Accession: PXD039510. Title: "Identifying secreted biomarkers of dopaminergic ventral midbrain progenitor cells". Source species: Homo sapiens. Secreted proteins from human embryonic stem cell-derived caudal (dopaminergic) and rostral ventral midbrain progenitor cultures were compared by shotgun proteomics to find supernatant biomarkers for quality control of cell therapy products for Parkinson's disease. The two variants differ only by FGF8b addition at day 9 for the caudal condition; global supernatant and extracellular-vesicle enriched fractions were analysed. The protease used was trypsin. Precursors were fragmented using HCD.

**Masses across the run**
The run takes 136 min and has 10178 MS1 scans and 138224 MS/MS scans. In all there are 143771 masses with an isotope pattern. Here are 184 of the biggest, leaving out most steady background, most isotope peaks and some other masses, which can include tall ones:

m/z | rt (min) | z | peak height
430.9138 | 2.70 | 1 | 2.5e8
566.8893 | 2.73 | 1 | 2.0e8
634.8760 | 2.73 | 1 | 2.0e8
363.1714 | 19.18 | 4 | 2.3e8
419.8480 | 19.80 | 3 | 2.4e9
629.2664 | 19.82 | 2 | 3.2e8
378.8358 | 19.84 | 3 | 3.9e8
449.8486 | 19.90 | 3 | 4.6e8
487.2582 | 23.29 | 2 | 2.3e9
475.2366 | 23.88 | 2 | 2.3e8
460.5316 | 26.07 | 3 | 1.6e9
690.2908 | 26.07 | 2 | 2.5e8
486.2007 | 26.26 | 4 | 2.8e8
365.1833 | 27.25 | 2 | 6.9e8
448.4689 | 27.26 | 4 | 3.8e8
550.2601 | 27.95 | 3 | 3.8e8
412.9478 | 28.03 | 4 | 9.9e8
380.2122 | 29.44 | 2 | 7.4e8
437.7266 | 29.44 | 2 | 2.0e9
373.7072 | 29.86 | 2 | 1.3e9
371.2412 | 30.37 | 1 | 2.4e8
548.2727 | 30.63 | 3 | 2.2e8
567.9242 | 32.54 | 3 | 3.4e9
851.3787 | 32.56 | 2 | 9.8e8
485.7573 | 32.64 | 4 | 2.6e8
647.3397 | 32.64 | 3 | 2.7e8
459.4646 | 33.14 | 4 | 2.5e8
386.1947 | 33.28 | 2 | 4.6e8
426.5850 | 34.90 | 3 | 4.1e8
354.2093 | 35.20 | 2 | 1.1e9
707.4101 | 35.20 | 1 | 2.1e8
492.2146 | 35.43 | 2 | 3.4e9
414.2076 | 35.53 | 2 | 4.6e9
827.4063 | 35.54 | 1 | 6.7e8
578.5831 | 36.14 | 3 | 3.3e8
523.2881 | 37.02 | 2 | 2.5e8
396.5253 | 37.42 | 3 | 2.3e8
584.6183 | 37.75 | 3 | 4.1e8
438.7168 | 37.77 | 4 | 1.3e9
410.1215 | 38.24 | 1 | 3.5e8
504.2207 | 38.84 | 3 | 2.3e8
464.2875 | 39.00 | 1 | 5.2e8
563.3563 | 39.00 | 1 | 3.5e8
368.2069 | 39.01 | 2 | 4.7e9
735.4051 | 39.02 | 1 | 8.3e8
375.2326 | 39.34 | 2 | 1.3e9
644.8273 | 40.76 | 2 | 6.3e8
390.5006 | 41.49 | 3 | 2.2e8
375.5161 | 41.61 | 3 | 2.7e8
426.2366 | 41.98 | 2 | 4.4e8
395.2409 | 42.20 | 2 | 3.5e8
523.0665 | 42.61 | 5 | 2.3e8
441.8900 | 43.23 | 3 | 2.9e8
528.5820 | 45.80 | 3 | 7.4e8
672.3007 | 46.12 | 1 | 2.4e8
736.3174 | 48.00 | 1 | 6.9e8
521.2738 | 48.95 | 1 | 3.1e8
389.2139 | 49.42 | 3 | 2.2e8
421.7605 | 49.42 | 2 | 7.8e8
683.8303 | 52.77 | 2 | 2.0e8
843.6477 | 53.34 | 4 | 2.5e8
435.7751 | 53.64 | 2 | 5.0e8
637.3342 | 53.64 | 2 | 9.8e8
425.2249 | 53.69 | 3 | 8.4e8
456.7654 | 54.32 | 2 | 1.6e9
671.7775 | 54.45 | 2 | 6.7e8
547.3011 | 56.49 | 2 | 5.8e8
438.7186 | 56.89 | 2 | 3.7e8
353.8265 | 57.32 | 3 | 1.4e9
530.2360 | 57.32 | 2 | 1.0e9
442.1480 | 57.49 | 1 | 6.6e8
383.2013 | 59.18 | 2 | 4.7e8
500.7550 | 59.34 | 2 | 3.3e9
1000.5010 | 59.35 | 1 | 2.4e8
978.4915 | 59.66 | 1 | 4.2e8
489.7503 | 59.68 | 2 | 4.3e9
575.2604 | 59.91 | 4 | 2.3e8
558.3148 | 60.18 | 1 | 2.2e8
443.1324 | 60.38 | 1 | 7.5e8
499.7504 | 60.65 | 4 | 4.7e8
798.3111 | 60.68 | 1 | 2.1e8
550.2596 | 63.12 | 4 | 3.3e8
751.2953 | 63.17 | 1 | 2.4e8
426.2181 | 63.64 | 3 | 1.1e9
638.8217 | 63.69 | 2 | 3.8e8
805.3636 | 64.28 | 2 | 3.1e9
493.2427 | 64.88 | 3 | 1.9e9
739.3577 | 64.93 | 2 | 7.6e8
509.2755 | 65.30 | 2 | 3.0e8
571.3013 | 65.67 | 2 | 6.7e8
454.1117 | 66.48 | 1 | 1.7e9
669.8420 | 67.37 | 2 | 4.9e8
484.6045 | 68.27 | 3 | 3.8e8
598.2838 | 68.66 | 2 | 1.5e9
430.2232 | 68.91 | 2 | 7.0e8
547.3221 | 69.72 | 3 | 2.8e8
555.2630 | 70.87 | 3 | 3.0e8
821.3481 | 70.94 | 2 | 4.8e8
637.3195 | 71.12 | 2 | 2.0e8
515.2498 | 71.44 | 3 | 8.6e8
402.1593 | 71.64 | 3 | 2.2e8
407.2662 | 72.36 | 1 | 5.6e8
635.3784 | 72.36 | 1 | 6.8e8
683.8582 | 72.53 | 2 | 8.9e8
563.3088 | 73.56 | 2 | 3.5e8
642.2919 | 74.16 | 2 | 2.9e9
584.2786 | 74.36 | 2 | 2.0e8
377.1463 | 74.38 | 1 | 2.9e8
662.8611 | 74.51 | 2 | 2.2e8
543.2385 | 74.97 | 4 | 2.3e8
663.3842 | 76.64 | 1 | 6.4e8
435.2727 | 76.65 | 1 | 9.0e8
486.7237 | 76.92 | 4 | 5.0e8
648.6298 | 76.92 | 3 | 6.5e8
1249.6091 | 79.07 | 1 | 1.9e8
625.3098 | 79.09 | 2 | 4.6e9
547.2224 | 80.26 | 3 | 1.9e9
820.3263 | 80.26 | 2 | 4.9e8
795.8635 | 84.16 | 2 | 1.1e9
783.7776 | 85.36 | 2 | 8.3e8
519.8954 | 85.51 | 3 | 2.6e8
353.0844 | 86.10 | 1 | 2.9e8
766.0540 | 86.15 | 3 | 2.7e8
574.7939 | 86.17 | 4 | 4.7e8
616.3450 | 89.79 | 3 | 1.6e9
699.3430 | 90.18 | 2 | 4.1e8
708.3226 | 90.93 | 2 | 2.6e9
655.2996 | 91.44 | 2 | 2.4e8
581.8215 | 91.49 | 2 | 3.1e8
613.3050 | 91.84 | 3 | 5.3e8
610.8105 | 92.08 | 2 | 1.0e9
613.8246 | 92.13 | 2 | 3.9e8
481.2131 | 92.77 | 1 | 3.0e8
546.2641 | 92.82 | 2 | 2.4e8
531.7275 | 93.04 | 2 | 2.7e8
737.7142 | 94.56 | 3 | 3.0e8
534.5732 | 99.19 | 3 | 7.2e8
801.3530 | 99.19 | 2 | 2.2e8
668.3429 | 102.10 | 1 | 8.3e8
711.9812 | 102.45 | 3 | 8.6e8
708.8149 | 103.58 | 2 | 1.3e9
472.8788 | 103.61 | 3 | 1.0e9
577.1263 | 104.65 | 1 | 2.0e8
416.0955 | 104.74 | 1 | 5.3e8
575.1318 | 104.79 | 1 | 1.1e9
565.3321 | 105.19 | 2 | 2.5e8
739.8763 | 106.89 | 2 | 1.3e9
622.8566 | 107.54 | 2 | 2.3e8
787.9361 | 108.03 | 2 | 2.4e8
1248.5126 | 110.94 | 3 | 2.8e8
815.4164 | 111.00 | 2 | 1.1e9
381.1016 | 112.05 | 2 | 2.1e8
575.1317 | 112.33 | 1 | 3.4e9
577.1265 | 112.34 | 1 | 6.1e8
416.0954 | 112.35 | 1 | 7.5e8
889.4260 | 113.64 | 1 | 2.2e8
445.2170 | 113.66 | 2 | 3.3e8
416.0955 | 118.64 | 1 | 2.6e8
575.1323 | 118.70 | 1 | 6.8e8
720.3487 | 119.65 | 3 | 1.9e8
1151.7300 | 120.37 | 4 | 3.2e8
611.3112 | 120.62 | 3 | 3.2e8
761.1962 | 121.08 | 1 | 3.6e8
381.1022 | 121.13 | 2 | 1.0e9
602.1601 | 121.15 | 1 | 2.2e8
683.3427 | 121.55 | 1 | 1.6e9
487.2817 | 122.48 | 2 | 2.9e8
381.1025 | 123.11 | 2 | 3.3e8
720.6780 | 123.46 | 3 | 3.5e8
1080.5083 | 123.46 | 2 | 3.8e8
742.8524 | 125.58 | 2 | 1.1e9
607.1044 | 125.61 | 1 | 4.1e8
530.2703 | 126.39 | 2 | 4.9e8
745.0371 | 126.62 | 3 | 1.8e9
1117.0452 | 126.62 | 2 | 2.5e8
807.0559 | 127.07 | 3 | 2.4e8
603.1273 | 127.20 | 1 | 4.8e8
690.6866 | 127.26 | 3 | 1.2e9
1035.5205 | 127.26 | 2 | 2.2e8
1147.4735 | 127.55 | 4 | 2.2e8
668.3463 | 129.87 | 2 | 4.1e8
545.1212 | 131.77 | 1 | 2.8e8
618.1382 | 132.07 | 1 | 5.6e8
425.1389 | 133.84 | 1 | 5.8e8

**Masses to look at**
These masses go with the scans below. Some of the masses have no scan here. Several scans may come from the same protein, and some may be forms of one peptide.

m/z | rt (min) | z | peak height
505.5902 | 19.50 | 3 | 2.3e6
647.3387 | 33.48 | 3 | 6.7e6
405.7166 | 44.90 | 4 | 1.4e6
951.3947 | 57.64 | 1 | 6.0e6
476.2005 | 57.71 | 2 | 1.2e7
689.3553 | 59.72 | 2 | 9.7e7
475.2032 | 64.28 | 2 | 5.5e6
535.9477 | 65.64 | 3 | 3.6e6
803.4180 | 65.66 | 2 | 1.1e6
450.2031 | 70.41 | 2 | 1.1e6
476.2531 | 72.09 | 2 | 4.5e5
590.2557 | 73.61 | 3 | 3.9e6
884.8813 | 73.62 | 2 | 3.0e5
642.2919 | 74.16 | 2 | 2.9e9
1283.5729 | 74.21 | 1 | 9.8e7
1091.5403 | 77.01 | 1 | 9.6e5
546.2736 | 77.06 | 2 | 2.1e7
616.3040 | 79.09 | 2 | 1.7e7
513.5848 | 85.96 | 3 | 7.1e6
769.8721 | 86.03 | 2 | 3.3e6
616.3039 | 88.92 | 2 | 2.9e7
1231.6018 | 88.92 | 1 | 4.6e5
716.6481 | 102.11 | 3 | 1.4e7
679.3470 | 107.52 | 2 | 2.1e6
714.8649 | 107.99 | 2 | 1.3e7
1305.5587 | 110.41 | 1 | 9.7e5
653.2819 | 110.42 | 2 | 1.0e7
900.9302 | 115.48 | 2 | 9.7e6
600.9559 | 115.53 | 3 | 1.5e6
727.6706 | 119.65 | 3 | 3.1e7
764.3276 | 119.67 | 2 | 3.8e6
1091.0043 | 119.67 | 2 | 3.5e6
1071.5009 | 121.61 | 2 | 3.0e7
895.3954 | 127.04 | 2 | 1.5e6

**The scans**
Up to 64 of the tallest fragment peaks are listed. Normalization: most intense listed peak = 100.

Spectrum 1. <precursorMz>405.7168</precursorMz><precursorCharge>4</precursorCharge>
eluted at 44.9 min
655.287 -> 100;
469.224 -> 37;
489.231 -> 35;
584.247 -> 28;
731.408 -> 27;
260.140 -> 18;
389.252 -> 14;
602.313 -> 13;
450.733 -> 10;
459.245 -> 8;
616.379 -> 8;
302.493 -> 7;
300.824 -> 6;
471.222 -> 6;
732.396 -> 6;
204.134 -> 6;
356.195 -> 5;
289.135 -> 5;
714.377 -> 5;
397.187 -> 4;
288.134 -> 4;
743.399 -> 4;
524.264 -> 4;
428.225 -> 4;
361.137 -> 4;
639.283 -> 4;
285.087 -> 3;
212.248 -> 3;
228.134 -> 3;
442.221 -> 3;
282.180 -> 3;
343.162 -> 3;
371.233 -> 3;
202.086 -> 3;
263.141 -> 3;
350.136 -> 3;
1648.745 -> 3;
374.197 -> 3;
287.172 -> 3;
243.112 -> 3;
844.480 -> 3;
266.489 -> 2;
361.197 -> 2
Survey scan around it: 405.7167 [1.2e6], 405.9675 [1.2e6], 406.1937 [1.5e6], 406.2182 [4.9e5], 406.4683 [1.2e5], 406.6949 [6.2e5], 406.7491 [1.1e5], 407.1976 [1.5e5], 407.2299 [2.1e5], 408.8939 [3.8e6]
What each peak is: y2 +GK (204.134) | y3 +K(+57.02) (389.252) | y5 +NL (616.379) | y6 +D (731.408) | y7(2+) +W (459.245) | b3 +KSA (287.172) | b4 +S (374.197) | b5 +D (489.231) | b6 +L (602.313) | y6-17 (714.377) | y7-17(2+) (450.733) | b4-18 (356.195) | b5-18 (471.222) | internal DNL (343.162) | internal SASD (361.137)
Putative IDs:
1) KSASDLTWDNLK(+57.02)GK [0.70]

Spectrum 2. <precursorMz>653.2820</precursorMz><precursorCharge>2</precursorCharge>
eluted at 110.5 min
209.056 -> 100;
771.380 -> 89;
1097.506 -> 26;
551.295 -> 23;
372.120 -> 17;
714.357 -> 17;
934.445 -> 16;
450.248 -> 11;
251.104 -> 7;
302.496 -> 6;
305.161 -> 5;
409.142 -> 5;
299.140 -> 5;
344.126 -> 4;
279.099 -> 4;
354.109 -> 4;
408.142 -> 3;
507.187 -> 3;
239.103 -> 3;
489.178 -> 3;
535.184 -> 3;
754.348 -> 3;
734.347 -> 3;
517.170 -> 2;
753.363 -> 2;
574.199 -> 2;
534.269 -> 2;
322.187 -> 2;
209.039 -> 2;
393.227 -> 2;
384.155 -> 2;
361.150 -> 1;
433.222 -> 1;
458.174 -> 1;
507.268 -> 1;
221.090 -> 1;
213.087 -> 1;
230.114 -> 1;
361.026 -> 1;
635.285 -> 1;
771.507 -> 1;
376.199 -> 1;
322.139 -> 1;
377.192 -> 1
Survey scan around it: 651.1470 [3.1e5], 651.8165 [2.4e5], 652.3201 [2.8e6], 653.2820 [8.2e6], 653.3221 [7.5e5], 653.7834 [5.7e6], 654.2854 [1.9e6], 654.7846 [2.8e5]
What each peak is: y2 +FR (322.187) | y3 +A (393.227) | y4 +G (450.248) | y5 +T (551.295) | y6 +Y (714.357) | y7 +G (771.380) | y8 +Y (934.445) | y9 +Y (1097.506) | b2 +E(+21.98)G (209.056) | b3 +Y (372.120) | b4 +Y (535.184) | y2-17 (305.161) | y3-17 (376.199) | y4-17 (433.222) | y5-17 (534.269) | y7-18 (753.363) | y7-17 (754.348) | y7-18(2+) (377.192) | b3-18 (354.109) | b4-18 (517.170) | b5-18 (574.199) | a3 (344.126) | a4 (507.187) | internal TGA (230.114) | internal GYT (322.139) | internal GYY (384.155)
Putative IDs:
1) EGYYGYTGAFR, carrying a sodium ion in place of a proton (+21.982 Da) at an undetermined site [0.90]

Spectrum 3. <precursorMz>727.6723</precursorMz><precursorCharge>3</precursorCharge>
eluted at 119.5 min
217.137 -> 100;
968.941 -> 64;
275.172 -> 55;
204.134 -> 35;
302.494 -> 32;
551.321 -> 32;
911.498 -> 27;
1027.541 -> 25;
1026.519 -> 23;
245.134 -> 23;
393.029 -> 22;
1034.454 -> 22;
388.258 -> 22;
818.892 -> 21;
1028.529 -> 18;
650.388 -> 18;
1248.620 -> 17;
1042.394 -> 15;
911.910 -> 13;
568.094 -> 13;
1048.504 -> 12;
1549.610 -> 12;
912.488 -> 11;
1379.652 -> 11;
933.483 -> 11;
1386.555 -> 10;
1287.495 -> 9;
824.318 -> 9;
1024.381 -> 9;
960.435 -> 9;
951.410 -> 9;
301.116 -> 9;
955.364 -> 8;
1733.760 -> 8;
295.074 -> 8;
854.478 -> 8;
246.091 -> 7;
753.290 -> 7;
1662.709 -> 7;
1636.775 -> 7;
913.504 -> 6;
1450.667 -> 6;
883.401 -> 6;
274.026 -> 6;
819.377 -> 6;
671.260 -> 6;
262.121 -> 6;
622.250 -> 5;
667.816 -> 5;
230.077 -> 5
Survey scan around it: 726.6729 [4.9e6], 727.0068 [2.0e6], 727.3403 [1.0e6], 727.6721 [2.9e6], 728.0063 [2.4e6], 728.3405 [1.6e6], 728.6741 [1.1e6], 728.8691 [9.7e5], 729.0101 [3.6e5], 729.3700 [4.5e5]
What each peak is: y2 +GK (204.134) | y3 +A (275.172) | y4 +I (388.258) | y5 +Y (551.321) | y6 +V (650.388) | y8 +GF (854.478) | y9 +G (911.498) | y10 +D (1026.519) | y16 (1636.775) | y16(2+) (818.892) | y17(2+) +E (883.401) | y18(2+) +G (911.910) | y19(2+) +N (968.941) | y20(2+) +M (1034.454) | b2 +IM (245.134) | b7 (753.290) | b8 +A (824.318) | b9 +M (955.364) | b10 +S (1042.394) | y19-17(2+) (960.435) | b10-18 (1024.381) | a2 (217.137) | internal DGG (230.077) | internal MN (246.091) | internal GGF (262.121) | internal NGE (301.116)
Putative IDs:
1) IMNGEADAMSLDGGFVYIAGK and a sodium ion in place of a proton (+21.982 Da), position not fixed by the fragments [0.90]

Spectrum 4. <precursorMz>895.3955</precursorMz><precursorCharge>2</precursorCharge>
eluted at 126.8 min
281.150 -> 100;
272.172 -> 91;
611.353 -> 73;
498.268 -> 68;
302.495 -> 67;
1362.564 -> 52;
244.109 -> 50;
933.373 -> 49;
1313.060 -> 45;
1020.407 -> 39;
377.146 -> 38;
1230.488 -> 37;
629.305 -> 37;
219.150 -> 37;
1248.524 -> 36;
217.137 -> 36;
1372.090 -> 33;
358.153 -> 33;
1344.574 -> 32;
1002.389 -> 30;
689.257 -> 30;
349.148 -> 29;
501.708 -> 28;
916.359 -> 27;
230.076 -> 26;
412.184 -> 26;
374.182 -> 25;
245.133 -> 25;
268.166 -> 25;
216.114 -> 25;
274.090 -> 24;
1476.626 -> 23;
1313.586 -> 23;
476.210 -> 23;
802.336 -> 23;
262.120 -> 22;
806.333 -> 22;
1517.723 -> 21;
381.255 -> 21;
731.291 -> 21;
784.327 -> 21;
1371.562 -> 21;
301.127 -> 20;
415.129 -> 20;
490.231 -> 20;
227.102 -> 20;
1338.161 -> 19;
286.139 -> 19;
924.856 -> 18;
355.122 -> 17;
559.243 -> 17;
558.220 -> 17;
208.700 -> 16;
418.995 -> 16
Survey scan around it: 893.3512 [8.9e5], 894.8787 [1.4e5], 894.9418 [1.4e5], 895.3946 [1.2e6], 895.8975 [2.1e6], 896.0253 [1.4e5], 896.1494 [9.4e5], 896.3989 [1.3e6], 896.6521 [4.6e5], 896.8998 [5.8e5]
What each peak is: y2 +VY (281.150) | b2 +IM (245.133) | b7 (731.291) | b8 +A (802.336) | b9 +M (933.373) | b10 +S (1020.407) | b12 +LD (1248.524) | b14 +GG (1362.564) | b8-18 (784.327) | b9-17 (916.359) | b10-18 (1002.389) | b14-18 (1344.574) | a2 (217.137) | internal DGG (230.076) | internal GGF (262.120) | internal LDG (286.139) | internal DGGF (377.146)
Putative IDs:
1) IMNGEADAMSLDGGFVY [0.99]

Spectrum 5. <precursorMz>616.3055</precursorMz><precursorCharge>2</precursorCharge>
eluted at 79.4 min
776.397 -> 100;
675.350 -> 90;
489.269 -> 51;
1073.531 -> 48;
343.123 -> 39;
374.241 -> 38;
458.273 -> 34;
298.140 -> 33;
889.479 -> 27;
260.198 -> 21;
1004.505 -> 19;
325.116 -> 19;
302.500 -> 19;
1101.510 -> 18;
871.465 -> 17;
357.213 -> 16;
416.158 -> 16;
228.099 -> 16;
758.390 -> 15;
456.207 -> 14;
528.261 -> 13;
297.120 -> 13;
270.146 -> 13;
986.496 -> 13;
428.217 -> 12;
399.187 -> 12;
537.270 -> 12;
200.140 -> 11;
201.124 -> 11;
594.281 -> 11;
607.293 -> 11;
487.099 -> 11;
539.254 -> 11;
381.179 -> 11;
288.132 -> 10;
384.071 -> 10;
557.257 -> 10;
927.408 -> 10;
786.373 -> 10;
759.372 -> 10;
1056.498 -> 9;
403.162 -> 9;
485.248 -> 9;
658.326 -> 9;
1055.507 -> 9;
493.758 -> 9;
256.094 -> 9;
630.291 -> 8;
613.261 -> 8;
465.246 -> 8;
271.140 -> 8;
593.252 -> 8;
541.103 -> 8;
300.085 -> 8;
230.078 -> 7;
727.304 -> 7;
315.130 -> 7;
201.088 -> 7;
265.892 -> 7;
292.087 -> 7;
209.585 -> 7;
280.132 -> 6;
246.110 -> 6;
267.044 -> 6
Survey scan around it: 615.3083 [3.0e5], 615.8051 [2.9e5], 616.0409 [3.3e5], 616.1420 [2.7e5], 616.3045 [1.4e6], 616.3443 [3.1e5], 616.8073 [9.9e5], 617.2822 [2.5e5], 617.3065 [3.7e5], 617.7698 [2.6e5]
What each peak is: y2 +LK (260.198) | y3 +N (374.241) | y4 +D (489.269) | y5 +W (675.350) | y6 +T (776.397) | y7 +L (889.479) | y8 +D(-18.01) (986.496) | y8(2+) (493.758) | y9 +S (1073.531) | y9(2+) (537.270) | b3 +SAS (246.110) | b4 +D(-18.01) (343.123) | b5 +L (456.207) | b6 +T (557.257) | y3-17 (357.213) | y5-17 (658.326) | y6-18 (758.390) | y6-17 (759.372) | y7-18 (871.465) | y9-18 (1055.507) | y9-17 (1056.498) | y9-18(2+) (528.261) | b3-18 (228.099) | b4-18 (325.116) | b6-18 (539.254) | a4 (315.130) | a5 (428.217) | p-18(2+) (607.293) | internal DN (230.078) | internal ASD(-18.01) (256.094) | internal SD(-18.01)L-18 (280.132) | internal SD(-18.01)L (298.140) | internal SD(-18.01)LT (399.187) | internal TWD (403.162) | internal WDN (416.158)
Putative IDs:
1) SASD(-18.01)LTWDNLK [0.85]
2) SAS(-18.01)DLTWDNLK [0.05]

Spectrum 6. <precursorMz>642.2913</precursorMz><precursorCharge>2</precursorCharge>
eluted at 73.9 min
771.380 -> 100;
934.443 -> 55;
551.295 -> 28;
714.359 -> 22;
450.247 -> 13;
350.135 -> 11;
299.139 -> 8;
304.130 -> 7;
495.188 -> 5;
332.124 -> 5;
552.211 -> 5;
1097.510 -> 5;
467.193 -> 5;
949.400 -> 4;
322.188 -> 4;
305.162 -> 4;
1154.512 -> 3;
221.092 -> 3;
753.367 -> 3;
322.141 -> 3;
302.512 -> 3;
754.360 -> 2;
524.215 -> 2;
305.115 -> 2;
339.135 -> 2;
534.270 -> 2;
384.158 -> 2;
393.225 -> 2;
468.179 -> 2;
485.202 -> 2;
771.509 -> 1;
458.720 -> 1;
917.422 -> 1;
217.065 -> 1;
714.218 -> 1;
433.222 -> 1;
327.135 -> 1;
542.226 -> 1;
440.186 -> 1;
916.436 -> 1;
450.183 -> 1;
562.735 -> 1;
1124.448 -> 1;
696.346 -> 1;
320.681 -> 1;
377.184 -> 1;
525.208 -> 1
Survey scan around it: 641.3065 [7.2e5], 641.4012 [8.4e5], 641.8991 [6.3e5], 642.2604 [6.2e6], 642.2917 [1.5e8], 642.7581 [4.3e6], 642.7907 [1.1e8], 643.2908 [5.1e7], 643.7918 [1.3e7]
Relative to scan 2, the neutral mass is about 21.98 Da lighter. The peaks in common include that scan's y2, y3, y4, y5, y6, y7, y8 and y9. Moved by the same mass: that scan's b3 to 350.135.
What each peak is: y2 +FR (322.188) | y3 +A (393.225) | y4 +G (450.247) | y5 +T (551.295) | y6 +Y (714.359) | y7 +G (771.380) | y8 +Y (934.443) | y9 +Y (1097.510) | b3 +EGY (350.135) | y2-17 (305.162) | y4-17 (433.222) | y5-17 (534.270) | y6-18 (696.346) | y7-18 (753.367) | y7-17 (754.360) | y7-18(2+) (377.184) | y8-18 (916.436) | y8-17 (917.422) | y8-18(2+) (458.720) | b3-18 (332.124) | b4-18 (495.188) | b5-18 (552.211) | a3 (322.141) | internal GY (221.092) | internal YY-28 (299.139) | internal YY (327.135) | internal GYY (384.158) | internal YGYT (485.202)
Putative IDs:
1) EGYYGYTGAFR [0.99]

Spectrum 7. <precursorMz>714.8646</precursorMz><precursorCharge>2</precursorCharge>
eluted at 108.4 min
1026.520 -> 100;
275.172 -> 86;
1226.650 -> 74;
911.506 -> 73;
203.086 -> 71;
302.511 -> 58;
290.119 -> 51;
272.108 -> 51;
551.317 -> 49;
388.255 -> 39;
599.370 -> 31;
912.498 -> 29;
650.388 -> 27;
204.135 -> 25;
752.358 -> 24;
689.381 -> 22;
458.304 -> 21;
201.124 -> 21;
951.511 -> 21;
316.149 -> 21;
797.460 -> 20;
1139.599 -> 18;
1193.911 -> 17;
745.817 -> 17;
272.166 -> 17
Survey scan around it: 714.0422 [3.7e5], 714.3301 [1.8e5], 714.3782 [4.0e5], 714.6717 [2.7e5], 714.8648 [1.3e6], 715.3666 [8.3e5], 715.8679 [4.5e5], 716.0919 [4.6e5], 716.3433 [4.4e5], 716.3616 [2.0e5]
Relative to scan 3, this peptide measures about 752.28 Da lighter. The peaks in common include that scan's y2, y3, y4, y5, y6, y9 and y10. Shifted by that mass: scan 3's b9 to 203.086 (b2 here), b10 to 290.119 (b3 here).
What each peak is: y2 +GK (204.135) | y3 +A (275.172) | y4 +I (388.255) | y5 +Y (551.317) | y6 +V (650.388) | y7 +F (797.460) | y9 +GG (911.506) | y10 +D (1026.520) | y11 +L (1139.599) | y12 +S (1226.650) | b2 +AM (203.086) | b3 +S (290.119) | b3-18 (272.108) | internal SL (201.124) | internal SLD (316.149)
Putative IDs:
1) AMSLDGGFVYIAGK [0.99]

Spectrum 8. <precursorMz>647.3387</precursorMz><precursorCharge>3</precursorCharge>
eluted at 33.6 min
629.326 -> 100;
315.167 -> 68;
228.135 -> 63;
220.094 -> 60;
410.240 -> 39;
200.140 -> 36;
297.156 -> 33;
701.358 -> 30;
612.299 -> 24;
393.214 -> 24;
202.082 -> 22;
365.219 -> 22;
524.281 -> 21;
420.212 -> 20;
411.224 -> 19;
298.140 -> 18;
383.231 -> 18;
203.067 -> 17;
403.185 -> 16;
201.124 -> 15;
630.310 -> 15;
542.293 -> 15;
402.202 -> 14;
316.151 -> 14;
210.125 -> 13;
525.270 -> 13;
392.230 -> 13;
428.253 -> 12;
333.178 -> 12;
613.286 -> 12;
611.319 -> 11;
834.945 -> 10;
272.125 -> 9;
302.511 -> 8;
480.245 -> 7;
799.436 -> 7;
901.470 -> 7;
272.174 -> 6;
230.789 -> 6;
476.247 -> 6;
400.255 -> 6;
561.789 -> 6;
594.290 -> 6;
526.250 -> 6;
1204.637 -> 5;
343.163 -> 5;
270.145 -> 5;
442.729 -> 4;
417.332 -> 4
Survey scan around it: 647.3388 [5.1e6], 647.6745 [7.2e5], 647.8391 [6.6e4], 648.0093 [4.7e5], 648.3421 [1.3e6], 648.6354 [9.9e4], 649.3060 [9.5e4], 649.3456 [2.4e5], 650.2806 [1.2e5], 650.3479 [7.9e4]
What each peak is: y5 (476.247) | y7 +PQ (701.358) | y9 +TV (901.470) | y14(2+) (799.436) | y15(2+) +A (834.945) | b3 +GDV (272.125) | b4 +A (343.163) | y9-17(2+) (442.729) | b10-18(2+) (561.789) | b11-18(2+) (611.319) | a4 (315.167)
Putative IDs:
1) GDVAFVK(+57.02)HQTVPQNTGGK [0.25]
2) GDVAFVKH(+57.02)QTVPQNTGGK [0.10]

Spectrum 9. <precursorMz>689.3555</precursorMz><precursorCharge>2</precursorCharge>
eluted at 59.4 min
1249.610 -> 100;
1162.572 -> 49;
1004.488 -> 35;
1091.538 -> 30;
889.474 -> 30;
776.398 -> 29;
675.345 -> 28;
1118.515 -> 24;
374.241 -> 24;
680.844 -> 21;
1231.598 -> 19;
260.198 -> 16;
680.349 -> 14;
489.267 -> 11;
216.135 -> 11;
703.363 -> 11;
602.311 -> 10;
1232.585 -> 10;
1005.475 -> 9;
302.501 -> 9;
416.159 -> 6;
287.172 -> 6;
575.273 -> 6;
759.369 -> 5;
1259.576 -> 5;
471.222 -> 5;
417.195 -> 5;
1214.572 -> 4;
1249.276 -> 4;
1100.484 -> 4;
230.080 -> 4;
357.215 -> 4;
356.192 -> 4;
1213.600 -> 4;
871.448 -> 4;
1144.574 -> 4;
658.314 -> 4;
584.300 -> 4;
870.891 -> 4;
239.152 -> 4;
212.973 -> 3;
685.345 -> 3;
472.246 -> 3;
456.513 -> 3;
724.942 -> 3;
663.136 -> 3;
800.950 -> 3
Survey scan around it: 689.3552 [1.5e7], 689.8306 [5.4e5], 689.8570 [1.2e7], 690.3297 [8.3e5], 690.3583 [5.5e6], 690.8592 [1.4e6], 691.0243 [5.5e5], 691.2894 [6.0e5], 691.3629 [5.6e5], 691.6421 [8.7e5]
Relative to scan 5, this peptide measures about 146.10 Da heavier. Shared peaks include that scan's y2, y3, y4, y5, y6 and y7. Moved by the same mass: scan 5's b5 to 602.311 (b6 here), b6 to 703.363 (b7 here).
What each peak is: y2 +LK (260.198) | y3 +N (374.241) | y4 +D (489.267) | y5 +W (675.345) | y6 +T (776.398) | y7 +L (889.474) | y9 +SD (1091.538) | y10 +A (1162.572) | y11 +S (1249.610) | b2 +KS (216.135) | b3 +A (287.172) | b6 +SDL (602.311) | b7 +T (703.363) | b10 +WDN (1118.515) | b11 +L (1231.598) | y3-17 (357.215) | y4-17 (472.246) | y5-17 (658.314) | y6-17 (759.369) | y10-18 (1144.574) | y11-17 (1232.585) | b4-18 (356.192) | b5-18 (471.222) | b6-18 (584.300) | b7-18 (685.345) | b11-18 (1213.600) | b11-17 (1214.572) | p-18(2+) (680.349) | p-17(2+) (680.844) | internal WDN (416.159) | internal SDLT (417.195)
Putative IDs:
1) KSASDLTWDNLK [0.99]

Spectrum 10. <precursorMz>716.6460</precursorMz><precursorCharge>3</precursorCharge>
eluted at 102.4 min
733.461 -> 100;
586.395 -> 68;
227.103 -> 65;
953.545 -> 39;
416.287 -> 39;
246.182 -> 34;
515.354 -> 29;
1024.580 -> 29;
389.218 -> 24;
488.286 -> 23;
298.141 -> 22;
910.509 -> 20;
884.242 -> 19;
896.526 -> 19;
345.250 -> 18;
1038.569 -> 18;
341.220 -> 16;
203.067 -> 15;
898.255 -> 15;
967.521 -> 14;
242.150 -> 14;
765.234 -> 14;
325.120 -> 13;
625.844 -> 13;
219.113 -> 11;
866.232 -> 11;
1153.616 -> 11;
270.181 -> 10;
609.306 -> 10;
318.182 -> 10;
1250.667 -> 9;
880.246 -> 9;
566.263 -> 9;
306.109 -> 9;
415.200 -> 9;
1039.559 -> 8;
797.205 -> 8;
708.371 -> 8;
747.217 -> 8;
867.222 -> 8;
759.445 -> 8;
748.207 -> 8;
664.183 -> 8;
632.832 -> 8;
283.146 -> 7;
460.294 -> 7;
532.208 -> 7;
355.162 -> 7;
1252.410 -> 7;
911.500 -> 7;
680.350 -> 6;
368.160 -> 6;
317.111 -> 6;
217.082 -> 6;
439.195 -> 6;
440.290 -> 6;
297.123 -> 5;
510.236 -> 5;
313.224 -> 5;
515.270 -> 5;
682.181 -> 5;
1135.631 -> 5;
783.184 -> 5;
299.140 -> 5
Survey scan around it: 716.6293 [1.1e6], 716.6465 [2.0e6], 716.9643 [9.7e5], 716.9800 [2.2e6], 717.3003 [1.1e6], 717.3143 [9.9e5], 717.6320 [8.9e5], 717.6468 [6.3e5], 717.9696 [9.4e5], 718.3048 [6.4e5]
What each peak is: nothing assigned
Putative IDs: unassigned

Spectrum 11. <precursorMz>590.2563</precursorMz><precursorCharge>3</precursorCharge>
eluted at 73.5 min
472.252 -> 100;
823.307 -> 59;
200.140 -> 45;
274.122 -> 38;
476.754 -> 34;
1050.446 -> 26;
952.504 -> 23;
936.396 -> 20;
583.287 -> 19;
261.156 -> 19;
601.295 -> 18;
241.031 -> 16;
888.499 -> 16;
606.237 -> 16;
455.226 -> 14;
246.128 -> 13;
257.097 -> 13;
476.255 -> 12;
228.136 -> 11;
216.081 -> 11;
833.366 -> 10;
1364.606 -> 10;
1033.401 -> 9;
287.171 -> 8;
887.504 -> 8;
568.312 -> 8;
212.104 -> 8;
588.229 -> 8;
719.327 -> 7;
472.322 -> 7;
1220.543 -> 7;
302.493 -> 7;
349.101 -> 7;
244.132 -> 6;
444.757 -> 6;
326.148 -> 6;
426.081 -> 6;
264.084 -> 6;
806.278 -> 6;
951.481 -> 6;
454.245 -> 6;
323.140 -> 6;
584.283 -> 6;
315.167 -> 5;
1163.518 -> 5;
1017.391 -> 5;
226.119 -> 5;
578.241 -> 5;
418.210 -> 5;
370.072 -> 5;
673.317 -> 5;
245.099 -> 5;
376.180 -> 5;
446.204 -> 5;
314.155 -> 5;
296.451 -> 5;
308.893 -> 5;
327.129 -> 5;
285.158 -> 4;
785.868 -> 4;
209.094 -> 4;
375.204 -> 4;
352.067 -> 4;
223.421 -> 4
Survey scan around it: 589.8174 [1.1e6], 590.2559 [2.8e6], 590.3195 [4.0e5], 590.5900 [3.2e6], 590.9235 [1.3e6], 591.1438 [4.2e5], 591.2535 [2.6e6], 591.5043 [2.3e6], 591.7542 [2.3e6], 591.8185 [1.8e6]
What each peak is: y2 +NK (261.156) | y3 +N (375.204) | y4 +P (472.252) | y5 +E (601.295) | y6 +C(+119.00) (823.307) | y7 +L (936.396) | y8 +N (1050.446) | y9 +L (1163.518) | y10 +G (1220.543) | y12 +GS (1364.606) | b2 +LC(+57.02) (274.122) | b6 (606.237) | b7 +L (719.327) | b8 +N (833.366) | y2-17 (244.132) | y4-18 (454.245) | y4-17 (455.226) | y5-18 (583.287) | y6-17 (806.278) | y8-17 (1033.401) | b6-18 (588.229) | a2 (246.128) | a6 (578.241) | internal LN-28 (200.140) | internal PN (212.104) | internal LN (228.136) | internal GLN (285.158) | internal GSGL (315.167) | internal PNN (326.148) | internal C(+57.02)MG (349.101)
Putative IDs:
1) LC(+57.02)MGSGLNLC(+119.00)EPNNK [0.90]

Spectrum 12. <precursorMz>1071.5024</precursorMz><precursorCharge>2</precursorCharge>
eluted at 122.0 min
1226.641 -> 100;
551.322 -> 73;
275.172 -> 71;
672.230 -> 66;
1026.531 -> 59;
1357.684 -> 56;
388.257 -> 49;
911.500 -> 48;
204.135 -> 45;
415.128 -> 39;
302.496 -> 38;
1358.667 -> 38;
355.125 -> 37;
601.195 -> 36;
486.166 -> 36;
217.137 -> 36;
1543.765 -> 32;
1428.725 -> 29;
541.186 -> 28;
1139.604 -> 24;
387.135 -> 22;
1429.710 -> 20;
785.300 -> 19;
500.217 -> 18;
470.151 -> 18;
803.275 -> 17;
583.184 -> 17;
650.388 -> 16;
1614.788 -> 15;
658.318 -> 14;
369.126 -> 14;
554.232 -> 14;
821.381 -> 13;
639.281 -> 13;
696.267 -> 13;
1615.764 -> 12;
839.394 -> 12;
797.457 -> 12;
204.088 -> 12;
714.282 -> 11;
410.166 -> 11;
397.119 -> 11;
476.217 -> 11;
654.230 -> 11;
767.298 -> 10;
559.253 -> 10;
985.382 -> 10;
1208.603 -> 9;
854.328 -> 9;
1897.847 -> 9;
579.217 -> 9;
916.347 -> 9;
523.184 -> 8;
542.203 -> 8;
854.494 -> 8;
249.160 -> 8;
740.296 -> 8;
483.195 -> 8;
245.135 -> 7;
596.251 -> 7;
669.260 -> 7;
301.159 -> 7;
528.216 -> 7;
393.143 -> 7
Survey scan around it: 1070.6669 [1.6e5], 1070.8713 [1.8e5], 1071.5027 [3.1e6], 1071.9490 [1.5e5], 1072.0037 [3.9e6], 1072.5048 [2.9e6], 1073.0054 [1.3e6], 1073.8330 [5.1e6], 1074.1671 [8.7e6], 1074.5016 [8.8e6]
Against scan 3, the neutral mass is about 39.00 Da lighter. Shared peaks include scan 3's y2, y3, y4, y5, y6, y8, y9 and y10. Moved by the same mass: scan 3's b7 to 714.282, b9 to 916.347.
What each peak is: y2 +GK (204.135) | y3 +A (275.172) | y4 +I (388.257) | y5 +Y (551.322) | y6 +V (650.388) | y7 +F (797.457) | y8 +G (854.494) | y9 +G (911.500) | y10 +D (1026.531) | y11 +L (1139.604) | y12 +S (1226.641) | y13 +M (1357.684) | y14 +A (1428.725) | y15 +D (1543.765) | y16 +A (1614.788) | y19 +N(-17.03)GE (1897.847) | b2 +IM (245.135) | b5 +N(-17.03)GE (528.216) | b7 +AD (714.282) | b9 +AM (916.347) | b7-18 (696.267) | b8-18 (767.298) | b10-18 (985.382) | a2 (217.137) | a5 (500.217) | internal N(-17.03)GEA (355.125) | internal MN(-17.03)GE (415.128)
Putative IDs:
1) IMN(-17.03)GEADAMSLDGGFVYIAGK [0.70]

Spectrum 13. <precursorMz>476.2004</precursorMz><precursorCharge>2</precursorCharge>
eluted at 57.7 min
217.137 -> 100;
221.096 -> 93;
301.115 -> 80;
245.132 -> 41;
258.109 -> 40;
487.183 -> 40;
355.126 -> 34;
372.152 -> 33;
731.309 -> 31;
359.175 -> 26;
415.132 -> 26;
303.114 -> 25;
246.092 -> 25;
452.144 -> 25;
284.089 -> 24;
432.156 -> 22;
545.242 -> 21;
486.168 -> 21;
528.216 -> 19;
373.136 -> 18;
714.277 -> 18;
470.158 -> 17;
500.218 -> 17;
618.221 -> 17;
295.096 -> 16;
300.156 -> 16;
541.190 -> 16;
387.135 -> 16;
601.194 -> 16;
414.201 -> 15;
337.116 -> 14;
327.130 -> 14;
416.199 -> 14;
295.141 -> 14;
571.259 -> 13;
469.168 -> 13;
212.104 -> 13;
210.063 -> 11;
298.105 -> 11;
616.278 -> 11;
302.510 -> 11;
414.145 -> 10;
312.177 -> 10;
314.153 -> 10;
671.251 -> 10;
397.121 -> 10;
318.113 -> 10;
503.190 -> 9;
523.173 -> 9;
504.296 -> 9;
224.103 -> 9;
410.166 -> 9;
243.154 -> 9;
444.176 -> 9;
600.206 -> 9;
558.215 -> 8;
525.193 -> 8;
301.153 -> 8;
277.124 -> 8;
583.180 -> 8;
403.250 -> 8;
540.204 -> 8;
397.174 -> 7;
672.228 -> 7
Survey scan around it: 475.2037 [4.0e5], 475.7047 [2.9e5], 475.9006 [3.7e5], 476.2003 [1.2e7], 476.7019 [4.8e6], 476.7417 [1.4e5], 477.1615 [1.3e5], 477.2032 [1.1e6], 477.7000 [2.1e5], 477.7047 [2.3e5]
What each peak is: y2 +AM (221.096) | b2 +IM (245.132) | b3 +N (359.175) | b4 +G (416.199) | b5 +E (545.242) | b6 +A (616.278) | b7 +D (731.309) | y3-18 (318.113) | b5-17 (528.216) | b7-17 (714.277) | a2 (217.137) | internal GEA (258.109) | internal NGE (301.115) | internal MNG (303.114) | internal NGEA (372.152) | internal GEAD (373.136) | internal MNGE (432.156)
Putative IDs:
1) IMNGEADAM [0.98]

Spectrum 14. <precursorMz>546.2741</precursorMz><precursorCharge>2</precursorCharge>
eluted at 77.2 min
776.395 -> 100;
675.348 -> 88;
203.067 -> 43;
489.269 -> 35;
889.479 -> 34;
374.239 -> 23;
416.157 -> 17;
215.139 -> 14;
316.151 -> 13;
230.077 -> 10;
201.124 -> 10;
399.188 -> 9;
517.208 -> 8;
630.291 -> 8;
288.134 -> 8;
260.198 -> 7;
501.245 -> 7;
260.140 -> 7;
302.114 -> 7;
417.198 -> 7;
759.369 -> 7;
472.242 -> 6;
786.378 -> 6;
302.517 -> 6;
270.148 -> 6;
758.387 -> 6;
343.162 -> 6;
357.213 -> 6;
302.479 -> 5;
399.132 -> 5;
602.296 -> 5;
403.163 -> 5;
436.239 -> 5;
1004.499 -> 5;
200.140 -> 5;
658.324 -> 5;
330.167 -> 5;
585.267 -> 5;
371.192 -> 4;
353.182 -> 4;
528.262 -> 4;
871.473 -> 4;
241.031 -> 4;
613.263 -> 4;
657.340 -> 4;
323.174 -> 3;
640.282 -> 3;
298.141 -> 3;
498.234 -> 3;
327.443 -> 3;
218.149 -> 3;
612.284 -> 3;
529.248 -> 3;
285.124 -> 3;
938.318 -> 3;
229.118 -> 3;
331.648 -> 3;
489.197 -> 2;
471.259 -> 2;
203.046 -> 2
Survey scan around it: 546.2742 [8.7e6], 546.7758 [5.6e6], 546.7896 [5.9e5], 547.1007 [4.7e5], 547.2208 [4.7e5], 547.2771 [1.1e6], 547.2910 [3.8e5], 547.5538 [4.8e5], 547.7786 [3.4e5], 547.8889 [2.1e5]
Against scan 9, the neutral mass is about 286.16 Da lighter. The peaks in common include that scan's y2, y3, y4, y5, y6 and y7. Moved by the same mass: that scan's b6 to 316.151 (b3 here), b7 to 417.198 (b4 here).
What each peak is: y2 +LK (260.198) | y3 +N (374.239) | y4 +D (489.269) | y5 +W (675.348) | y6 +T (776.395) | y7 +L (889.479) | y8 +D (1004.499) | b2 +SD (203.067) | b3 +L (316.151) | b4 +T (417.198) | y3-17 (357.213) | y4-18 (471.259) | y4-17 (472.242) | y5-18 (657.340) | y5-17 (658.324) | y6-18 (758.387) | y6-17 (759.369) | y7-18 (871.473) | y7-18(2+) (436.239) | b3-18 (298.141) | b4-18 (399.188) | b5-18 (585.267) | internal DL-28 (201.124) | internal LT (215.139) | internal DL (229.118) | internal DN (230.077) | internal TW-28 (260.140) | internal TW (288.134) | internal WD (302.114) | internal DLT (330.167) | internal DNL (343.162) | internal TWD (403.163) | internal WDN (416.157) | internal TWDN (517.208)
Putative IDs:
1) SDLTWDNLK [0.99]

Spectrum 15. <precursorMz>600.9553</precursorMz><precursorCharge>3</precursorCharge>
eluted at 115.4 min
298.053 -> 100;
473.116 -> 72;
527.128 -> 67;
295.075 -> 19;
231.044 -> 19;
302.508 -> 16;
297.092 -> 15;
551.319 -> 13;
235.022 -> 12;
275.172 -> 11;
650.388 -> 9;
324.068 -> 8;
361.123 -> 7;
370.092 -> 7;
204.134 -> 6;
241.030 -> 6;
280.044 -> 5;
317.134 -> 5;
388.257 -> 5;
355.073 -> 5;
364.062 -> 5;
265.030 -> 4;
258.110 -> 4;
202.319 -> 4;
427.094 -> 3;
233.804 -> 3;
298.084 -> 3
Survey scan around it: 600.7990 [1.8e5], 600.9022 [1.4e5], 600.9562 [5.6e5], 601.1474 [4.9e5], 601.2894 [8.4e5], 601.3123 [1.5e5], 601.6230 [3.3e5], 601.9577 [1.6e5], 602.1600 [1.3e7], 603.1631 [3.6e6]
Against scan 7, the neutral mass is about 372.13 Da heavier. The peaks in common include scan 7's y2, y3, y4, y5 and y6.
What each peak is: y2 +GK (204.134) | y3 +A (275.172) | y4 +I (388.257) | y5 +Y (551.319) | y6 +V (650.388) | b3 +GEA (258.110)
Putative IDs:
1) GEADAMSLDGGFVYIAGK [0.90]

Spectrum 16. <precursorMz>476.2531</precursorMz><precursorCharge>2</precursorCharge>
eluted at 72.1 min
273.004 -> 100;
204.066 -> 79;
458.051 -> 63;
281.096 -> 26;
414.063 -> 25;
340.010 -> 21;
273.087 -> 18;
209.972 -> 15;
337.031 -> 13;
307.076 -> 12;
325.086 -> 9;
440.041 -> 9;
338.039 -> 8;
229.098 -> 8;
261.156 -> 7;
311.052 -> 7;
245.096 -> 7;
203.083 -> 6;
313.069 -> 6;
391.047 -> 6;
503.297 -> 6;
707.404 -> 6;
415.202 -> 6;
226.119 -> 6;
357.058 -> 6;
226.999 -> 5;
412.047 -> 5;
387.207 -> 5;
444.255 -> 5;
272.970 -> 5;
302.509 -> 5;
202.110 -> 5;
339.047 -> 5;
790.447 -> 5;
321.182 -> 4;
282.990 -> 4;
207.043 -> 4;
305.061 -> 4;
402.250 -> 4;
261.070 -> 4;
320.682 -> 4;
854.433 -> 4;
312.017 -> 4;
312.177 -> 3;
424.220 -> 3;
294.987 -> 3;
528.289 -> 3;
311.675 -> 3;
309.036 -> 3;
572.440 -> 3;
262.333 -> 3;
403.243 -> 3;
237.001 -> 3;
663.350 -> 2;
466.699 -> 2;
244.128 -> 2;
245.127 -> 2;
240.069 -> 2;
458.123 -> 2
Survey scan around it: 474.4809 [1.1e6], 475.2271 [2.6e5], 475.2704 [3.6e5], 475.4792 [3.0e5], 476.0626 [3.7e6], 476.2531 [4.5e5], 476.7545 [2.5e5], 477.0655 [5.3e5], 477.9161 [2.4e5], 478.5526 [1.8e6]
What each peak is: y2 +NK (261.156) | y3 +Y (424.220) | y6 +GLL (707.404) | b2 +PM(+15.99) (245.096) | b4 +GL (415.202) | b5 +L (528.289) | y2-17 (244.128) | y7-64 (790.447) | a4 (387.207) | p-64(2+) (444.255)
Putative IDs:
1) PM(+15.99)GLLYNK [0.65]
2) P(+15.99)MGLLYNK [0.05]

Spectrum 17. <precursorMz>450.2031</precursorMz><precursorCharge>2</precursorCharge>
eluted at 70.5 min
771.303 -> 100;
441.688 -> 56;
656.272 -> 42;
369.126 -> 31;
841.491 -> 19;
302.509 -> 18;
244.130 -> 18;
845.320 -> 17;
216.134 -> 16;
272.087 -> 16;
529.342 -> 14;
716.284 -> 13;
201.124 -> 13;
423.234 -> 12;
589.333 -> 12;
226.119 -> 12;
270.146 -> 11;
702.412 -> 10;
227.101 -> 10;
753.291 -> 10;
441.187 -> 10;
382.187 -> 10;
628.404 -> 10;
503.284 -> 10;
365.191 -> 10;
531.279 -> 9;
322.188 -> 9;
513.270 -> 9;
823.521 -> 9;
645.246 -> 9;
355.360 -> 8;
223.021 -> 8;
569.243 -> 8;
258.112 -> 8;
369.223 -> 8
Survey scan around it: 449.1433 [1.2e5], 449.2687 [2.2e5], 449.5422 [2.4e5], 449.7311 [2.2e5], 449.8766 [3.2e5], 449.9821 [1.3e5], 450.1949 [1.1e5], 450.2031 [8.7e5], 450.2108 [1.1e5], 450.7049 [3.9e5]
What each peak is: y2 +C(+119.00)K (369.126) | y4 +SL (569.243) | y5 +S (656.272) | y6 +D (771.303) | b2 +KD (244.130) | b5 +SSL (531.279) | b6 +C(+119.00) (753.291) | b2-18 (226.119) | b2-17 (227.101) | b5-18 (513.270) | a2 (216.134) | a5 (503.284) | p-17(2+) (441.688) | internal SL (201.124)
Putative IDs:
1) KDSSLC(+119.00)K [0.90]

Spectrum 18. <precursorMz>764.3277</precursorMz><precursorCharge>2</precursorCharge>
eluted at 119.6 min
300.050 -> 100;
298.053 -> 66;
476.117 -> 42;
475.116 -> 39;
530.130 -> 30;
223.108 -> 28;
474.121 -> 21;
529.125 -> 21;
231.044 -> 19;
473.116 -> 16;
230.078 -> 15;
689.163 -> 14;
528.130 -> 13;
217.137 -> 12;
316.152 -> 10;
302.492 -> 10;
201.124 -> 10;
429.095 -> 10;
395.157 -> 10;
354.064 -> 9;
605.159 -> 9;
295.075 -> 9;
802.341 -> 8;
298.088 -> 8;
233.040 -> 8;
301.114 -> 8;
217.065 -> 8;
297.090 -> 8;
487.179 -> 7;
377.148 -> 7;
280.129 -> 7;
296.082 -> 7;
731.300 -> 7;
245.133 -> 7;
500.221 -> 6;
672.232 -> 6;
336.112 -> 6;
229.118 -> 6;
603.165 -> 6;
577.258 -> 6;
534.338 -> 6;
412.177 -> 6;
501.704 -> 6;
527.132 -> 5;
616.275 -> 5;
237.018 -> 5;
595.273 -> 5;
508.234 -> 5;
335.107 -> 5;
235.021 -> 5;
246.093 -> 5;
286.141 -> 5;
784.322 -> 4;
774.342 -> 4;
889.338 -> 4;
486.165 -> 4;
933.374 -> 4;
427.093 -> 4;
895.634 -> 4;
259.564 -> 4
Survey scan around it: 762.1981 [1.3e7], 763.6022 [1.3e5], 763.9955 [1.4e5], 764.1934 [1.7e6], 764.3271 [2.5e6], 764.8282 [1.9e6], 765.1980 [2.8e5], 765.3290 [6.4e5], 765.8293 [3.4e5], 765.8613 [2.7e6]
Relative to scan 4, this peptide measures about 262.14 Da lighter. Shared peaks include that scan's b2, b7, b8 and b9.
What each peak is: y2 +GF (223.108) | y3 +G (280.129) | y4 +D (395.157) | y5 +L (508.234) | y6 +S (595.273) | b2 +IM (245.133) | b6 (616.275) | b7 +D (731.300) | b8 +A (802.341) | b9 +M (933.374) | y4-18 (377.148) | y6-18 (577.258) | b8-18 (784.322) | a2 (217.137) | a8 (774.342)
Putative IDs:
1) IMNGEADAMSLDGGF [0.99]

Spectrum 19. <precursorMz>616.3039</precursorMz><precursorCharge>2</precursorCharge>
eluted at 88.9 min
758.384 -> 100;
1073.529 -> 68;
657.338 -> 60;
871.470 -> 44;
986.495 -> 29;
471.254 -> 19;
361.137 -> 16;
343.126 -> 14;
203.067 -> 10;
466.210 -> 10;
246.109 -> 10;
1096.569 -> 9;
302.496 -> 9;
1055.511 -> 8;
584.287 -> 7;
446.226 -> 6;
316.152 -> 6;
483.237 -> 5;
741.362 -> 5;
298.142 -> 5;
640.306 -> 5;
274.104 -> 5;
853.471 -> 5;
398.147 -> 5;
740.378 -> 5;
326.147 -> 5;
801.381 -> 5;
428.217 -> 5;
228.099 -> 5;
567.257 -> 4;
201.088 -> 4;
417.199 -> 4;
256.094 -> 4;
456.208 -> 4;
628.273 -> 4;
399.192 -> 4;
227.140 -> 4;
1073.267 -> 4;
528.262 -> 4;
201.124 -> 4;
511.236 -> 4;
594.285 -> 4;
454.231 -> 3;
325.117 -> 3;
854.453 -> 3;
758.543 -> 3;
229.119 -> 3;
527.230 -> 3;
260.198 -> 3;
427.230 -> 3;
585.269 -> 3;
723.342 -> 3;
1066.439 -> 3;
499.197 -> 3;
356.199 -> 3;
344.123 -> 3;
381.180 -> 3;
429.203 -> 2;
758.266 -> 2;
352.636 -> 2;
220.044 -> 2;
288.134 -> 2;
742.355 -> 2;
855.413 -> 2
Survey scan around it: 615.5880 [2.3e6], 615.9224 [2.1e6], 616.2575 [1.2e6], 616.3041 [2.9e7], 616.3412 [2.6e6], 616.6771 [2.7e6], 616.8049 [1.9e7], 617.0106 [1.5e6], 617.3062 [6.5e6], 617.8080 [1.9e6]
The same precursor as scan 5, but 9 min later. A modification may sit on another residue here, which would move the fragments between the two sites. The peaks in common include that scan's b3, y2, y8 and y9.
What each peak is: y2 +LK (260.198) | y4 +D(-18.01)N (471.254) | y5 +W (657.338) | y6 +T (758.384) | y7 +L (871.470) | y8 +D (986.495) | y9 +S (1073.529) | b3 +SAS (246.109) | b4 +D (361.137) | y4-17 (454.231) | y5-17 (640.306) | y6-18 (740.378) | y6-17 (741.362) | y7-18(2+) (427.230) | y9-18 (1055.511) | y9-18(2+) (528.262) | b3-18 (228.099) | b4-18 (343.126) | b5-18 (456.208) | internal DL-28 (201.124) | internal SD (203.067) | internal DL (229.119) | internal ASD-18 (256.094) | internal ASD (274.104) | internal TW (288.134) | internal SDL-18 (298.142) | internal SDL (316.152) | internal WD(-18.01)N (398.147) | internal SDLT (417.199) | internal TWD(-18.01)N (499.197)
Putative IDs:
1) SASDLTWD(-18.01)NLK [0.90]

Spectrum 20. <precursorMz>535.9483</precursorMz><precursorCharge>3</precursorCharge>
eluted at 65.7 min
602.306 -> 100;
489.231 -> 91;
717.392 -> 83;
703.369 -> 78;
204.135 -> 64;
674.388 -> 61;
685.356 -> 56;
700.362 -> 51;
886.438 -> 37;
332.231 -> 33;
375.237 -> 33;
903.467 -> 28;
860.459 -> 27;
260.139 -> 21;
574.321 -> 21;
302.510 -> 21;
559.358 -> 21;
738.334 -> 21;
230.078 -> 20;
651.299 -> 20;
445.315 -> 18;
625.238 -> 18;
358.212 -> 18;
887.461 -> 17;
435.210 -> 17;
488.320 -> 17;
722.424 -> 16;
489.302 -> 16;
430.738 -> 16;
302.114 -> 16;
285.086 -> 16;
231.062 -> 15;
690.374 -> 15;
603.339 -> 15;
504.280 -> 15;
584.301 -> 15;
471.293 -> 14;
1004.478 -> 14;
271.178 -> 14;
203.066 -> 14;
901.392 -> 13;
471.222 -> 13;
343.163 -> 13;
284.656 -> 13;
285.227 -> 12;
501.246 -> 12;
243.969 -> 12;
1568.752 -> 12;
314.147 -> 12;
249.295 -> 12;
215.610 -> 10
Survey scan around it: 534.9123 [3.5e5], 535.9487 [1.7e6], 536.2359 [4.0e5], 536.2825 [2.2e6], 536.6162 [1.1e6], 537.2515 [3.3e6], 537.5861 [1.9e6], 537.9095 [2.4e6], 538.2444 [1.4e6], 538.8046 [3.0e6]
Against scan 9, this peptide measures about 228.13 Da heavier. Shared peaks include scan 9's b7. Moved by the same mass: scan 9's y2 to 488.320 (y4 here), y4 to 717.392 (y6 here), y5 to 903.467 (y7 here).
What each peak is: y2 +GK (204.135) | y3 +K(+43.01) (375.237) | y4 +L (488.320) | y6 +DN (717.392) | y7 +W (903.467) | b5 (489.231) | b7 +LT (703.369) | b9 +WD (1004.478) | y3-17 (358.212) | y4-17 (471.293) | y6-17 (700.362) | y7-17 (886.438) | b5-18 (471.222) | b6-18 (584.301) | b7-18 (685.356) | internal SD (203.066) | internal DN (230.078) | internal WD (302.114) | internal DNL (343.163)
Putative IDs:
1) KSASDLTWDNLK(+43.01)GK [0.90]

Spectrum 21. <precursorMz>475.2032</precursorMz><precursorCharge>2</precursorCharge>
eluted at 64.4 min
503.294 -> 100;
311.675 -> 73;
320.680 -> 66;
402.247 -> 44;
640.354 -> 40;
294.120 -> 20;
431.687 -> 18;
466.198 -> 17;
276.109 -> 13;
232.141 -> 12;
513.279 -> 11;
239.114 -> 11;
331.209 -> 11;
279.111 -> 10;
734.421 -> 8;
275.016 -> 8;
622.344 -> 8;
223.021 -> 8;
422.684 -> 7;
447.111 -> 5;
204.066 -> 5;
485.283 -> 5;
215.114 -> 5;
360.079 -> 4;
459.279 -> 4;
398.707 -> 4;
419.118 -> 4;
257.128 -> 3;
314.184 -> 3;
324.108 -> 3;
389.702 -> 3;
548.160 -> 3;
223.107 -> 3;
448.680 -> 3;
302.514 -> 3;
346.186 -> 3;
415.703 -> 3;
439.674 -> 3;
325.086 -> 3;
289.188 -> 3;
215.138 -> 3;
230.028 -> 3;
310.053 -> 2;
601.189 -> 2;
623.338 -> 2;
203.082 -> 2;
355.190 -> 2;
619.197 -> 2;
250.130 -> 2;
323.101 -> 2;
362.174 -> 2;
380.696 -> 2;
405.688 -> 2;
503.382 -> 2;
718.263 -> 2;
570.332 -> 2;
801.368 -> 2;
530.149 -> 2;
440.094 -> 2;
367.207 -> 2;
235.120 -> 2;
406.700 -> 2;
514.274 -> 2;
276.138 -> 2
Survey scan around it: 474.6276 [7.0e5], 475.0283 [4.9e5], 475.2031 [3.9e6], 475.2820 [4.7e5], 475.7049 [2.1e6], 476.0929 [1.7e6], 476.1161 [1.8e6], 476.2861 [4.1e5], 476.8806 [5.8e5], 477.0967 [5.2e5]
What each peak is: y2 +GR (232.141) | y3 +V (331.209) | y4 +A (402.247) | y5 +T (503.294) | y6 +H (640.354) | y6(2+) (320.680) | y7(2+) +C(+119.00) (431.687) | b2 +SC(+119.00) (310.053) | b3 +H (447.111) | b4 +T (548.160) | b5 +A (619.197) | b6 +V (718.263) | y2-17 (215.114) | y3-17 (314.184) | y5-18 (485.283) | y6-18 (622.344) | y6-18(2+) (311.675) | y7-18(2+) (422.684) | b4-18 (530.149) | b5-18 (601.189) | a3 (419.118) | p-18(2+) (466.198) | internal HT (239.114) | internal C(+119.00)H (360.079)
Putative IDs:
1) SC(+119.00)HTAVGR [0.90]

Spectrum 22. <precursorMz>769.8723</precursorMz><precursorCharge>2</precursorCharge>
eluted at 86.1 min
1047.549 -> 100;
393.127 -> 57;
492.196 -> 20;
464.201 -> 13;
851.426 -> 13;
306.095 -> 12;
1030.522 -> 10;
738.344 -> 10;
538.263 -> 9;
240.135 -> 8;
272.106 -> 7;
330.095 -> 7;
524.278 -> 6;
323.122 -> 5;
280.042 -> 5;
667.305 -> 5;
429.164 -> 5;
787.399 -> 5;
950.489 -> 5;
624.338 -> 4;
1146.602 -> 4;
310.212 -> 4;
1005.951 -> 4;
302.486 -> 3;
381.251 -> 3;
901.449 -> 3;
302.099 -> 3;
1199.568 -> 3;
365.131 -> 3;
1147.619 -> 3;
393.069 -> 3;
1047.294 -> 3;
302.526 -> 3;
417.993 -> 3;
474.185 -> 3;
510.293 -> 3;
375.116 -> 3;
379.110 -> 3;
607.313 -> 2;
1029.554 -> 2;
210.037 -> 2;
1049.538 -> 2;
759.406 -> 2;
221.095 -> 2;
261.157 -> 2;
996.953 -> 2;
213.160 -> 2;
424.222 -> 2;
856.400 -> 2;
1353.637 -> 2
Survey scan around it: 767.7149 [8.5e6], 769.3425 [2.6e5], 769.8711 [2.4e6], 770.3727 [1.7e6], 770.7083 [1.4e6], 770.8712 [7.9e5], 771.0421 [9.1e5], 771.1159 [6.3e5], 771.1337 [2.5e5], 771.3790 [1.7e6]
What each peak is: y2 +NK (261.157) | y3 +Y (424.222) | y4 +N (538.263) | y5 +E (667.305) | y6 +A (738.344) | y7 +L (851.426) | y8 +V (950.489) | y9 +P (1047.549) | y9(2+) (524.278) | b2 +C(+119.00)G (280.042) | b3 +L (393.127) | b4 +V (492.196) | y9-17 (1030.522) | b3-18 (375.116) | b4-18 (474.185) | a3 (365.131) | a4 (464.201) | internal LV (213.160) | internal LVP (310.212) | internal PVLA (381.251) | internal PVLAE (510.293) | internal PVLAEN (624.338)
Putative IDs:
1) C(+119.00)GLVPVLAENYNK [0.85]

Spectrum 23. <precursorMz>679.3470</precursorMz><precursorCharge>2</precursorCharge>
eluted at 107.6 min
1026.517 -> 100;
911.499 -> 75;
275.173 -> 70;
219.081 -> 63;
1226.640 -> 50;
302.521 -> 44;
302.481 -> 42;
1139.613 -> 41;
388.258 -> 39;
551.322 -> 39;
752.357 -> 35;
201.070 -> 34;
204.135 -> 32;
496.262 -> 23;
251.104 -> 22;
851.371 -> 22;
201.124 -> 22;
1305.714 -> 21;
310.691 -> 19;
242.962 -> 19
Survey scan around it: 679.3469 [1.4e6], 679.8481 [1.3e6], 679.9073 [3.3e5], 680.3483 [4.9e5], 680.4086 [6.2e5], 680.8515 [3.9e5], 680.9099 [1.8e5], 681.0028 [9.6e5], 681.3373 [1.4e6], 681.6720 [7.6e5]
Relative to scan 7, this peptide measures about 71.04 Da lighter. Shared peaks include that scan's y2, y3, y4, y5, y9, y11 and y12. Moved by the same mass: that scan's b3 to 219.081 (b2 here).
What each peak is: y2 +GK (204.135) | y3 +A (275.173) | y4 +I (388.258) | y5 +Y (551.322) | y9 (911.499) | y11 +LD (1139.613) | y12 +S (1226.640) | b2 +MS (219.081) | b2-18 (201.070) | internal SL (201.124)
Putative IDs:
1) MSLDGGFVYIAGK [0.99]

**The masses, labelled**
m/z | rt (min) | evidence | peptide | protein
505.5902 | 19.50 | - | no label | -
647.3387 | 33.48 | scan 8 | GDVAFVK(+57.02)HQTVPQNTGGK (only a guess) | TF, if the peptide is right
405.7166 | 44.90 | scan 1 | KSASDLTWDNLK(+57.02)GK (uncertain) | TF, if the peptide is right
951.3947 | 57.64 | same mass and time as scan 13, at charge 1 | IMNGEADAM | TF
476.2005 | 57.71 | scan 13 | IMNGEADAM | TF
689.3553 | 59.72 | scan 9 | KSASDLTWDNLK | TF
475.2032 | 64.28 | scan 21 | SC(+119.00)HTAVGR | TF
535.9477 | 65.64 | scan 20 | KSASDLTWDNLK(+43.01)GK | TF
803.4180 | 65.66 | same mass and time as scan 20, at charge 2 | KSASDLTWDNLK(+43.01)GK | TF
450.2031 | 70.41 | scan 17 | KDSSLC(+119.00)K | TF
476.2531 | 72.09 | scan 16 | PM(+15.99)GLLYNK (uncertain) | TF, if the peptide is right
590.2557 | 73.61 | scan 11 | LC(+57.02)MGSGLNLC(+119.00)EPNNK | TF
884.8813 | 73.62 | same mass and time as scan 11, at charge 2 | LC(+57.02)MGSGLNLC(+119.00)EPNNK | TF
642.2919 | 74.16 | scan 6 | EGYYGYTGAFR | TF
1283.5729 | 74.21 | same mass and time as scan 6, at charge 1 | EGYYGYTGAFR | TF
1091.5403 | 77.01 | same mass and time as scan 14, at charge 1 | SDLTWDNLK | TF
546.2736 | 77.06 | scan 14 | SDLTWDNLK | TF
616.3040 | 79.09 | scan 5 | SASD(-18.01)LTWDNLK (site uncertain) | TF
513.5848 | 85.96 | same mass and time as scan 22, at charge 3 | C(+119.00)GLVPVLAENYNK | TF
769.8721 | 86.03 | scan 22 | C(+119.00)GLVPVLAENYNK | TF
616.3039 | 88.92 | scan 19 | SASDLTWD(-18.01)NLK | TF
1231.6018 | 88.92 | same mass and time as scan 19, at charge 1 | SASDLTWD(-18.01)NLK | TF
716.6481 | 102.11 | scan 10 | no label | -
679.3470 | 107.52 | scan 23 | MSLDGGFVYIAGK | TF
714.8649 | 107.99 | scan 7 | AMSLDGGFVYIAGK | TF
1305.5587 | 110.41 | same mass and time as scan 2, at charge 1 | EGYYGYTGAFR, carrying a sodium ion in place of a proton (+21.982 Da) at an undetermined site | TF
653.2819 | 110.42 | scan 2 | EGYYGYTGAFR with a sodium ion in place of a proton (+21.982 Da) (unlocalised) | TF
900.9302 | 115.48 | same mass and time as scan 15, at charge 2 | GEADAMSLDGGFVYIAGK | TF
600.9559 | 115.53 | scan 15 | GEADAMSLDGGFVYIAGK | TF
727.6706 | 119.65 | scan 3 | IMNGEADAMSLDGGFVYIAGK + a sodium ion in place of a proton (+21.982 Da) (site open) | TF
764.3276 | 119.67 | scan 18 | IMNGEADAMSLDGGF | TF
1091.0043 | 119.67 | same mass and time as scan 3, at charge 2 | IMNGEADAMSLDGGFVYIAGK with a sodium ion in place of a proton (+21.982 Da) (unlocalised) | TF
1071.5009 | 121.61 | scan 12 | IMN(-17.03)GEADAMSLDGGFVYIAGK (uncertain) | TF, if the peptide is right
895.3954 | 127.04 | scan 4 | IMNGEADAMSLDGGFVY | TF

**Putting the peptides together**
- Scans 2, 3, 4, 5, 6, 7, 9, 11, 13, 14, 15, 17, 18, 19, 20, 21, 22 and 23: 16 peptides of Serotransferrin (TF, P02787). These scans cover residues 400-433, 453-466, 468-475 and 509-541 of its 698 residues. Scans 1, 8, 12 and 16 may belong here too.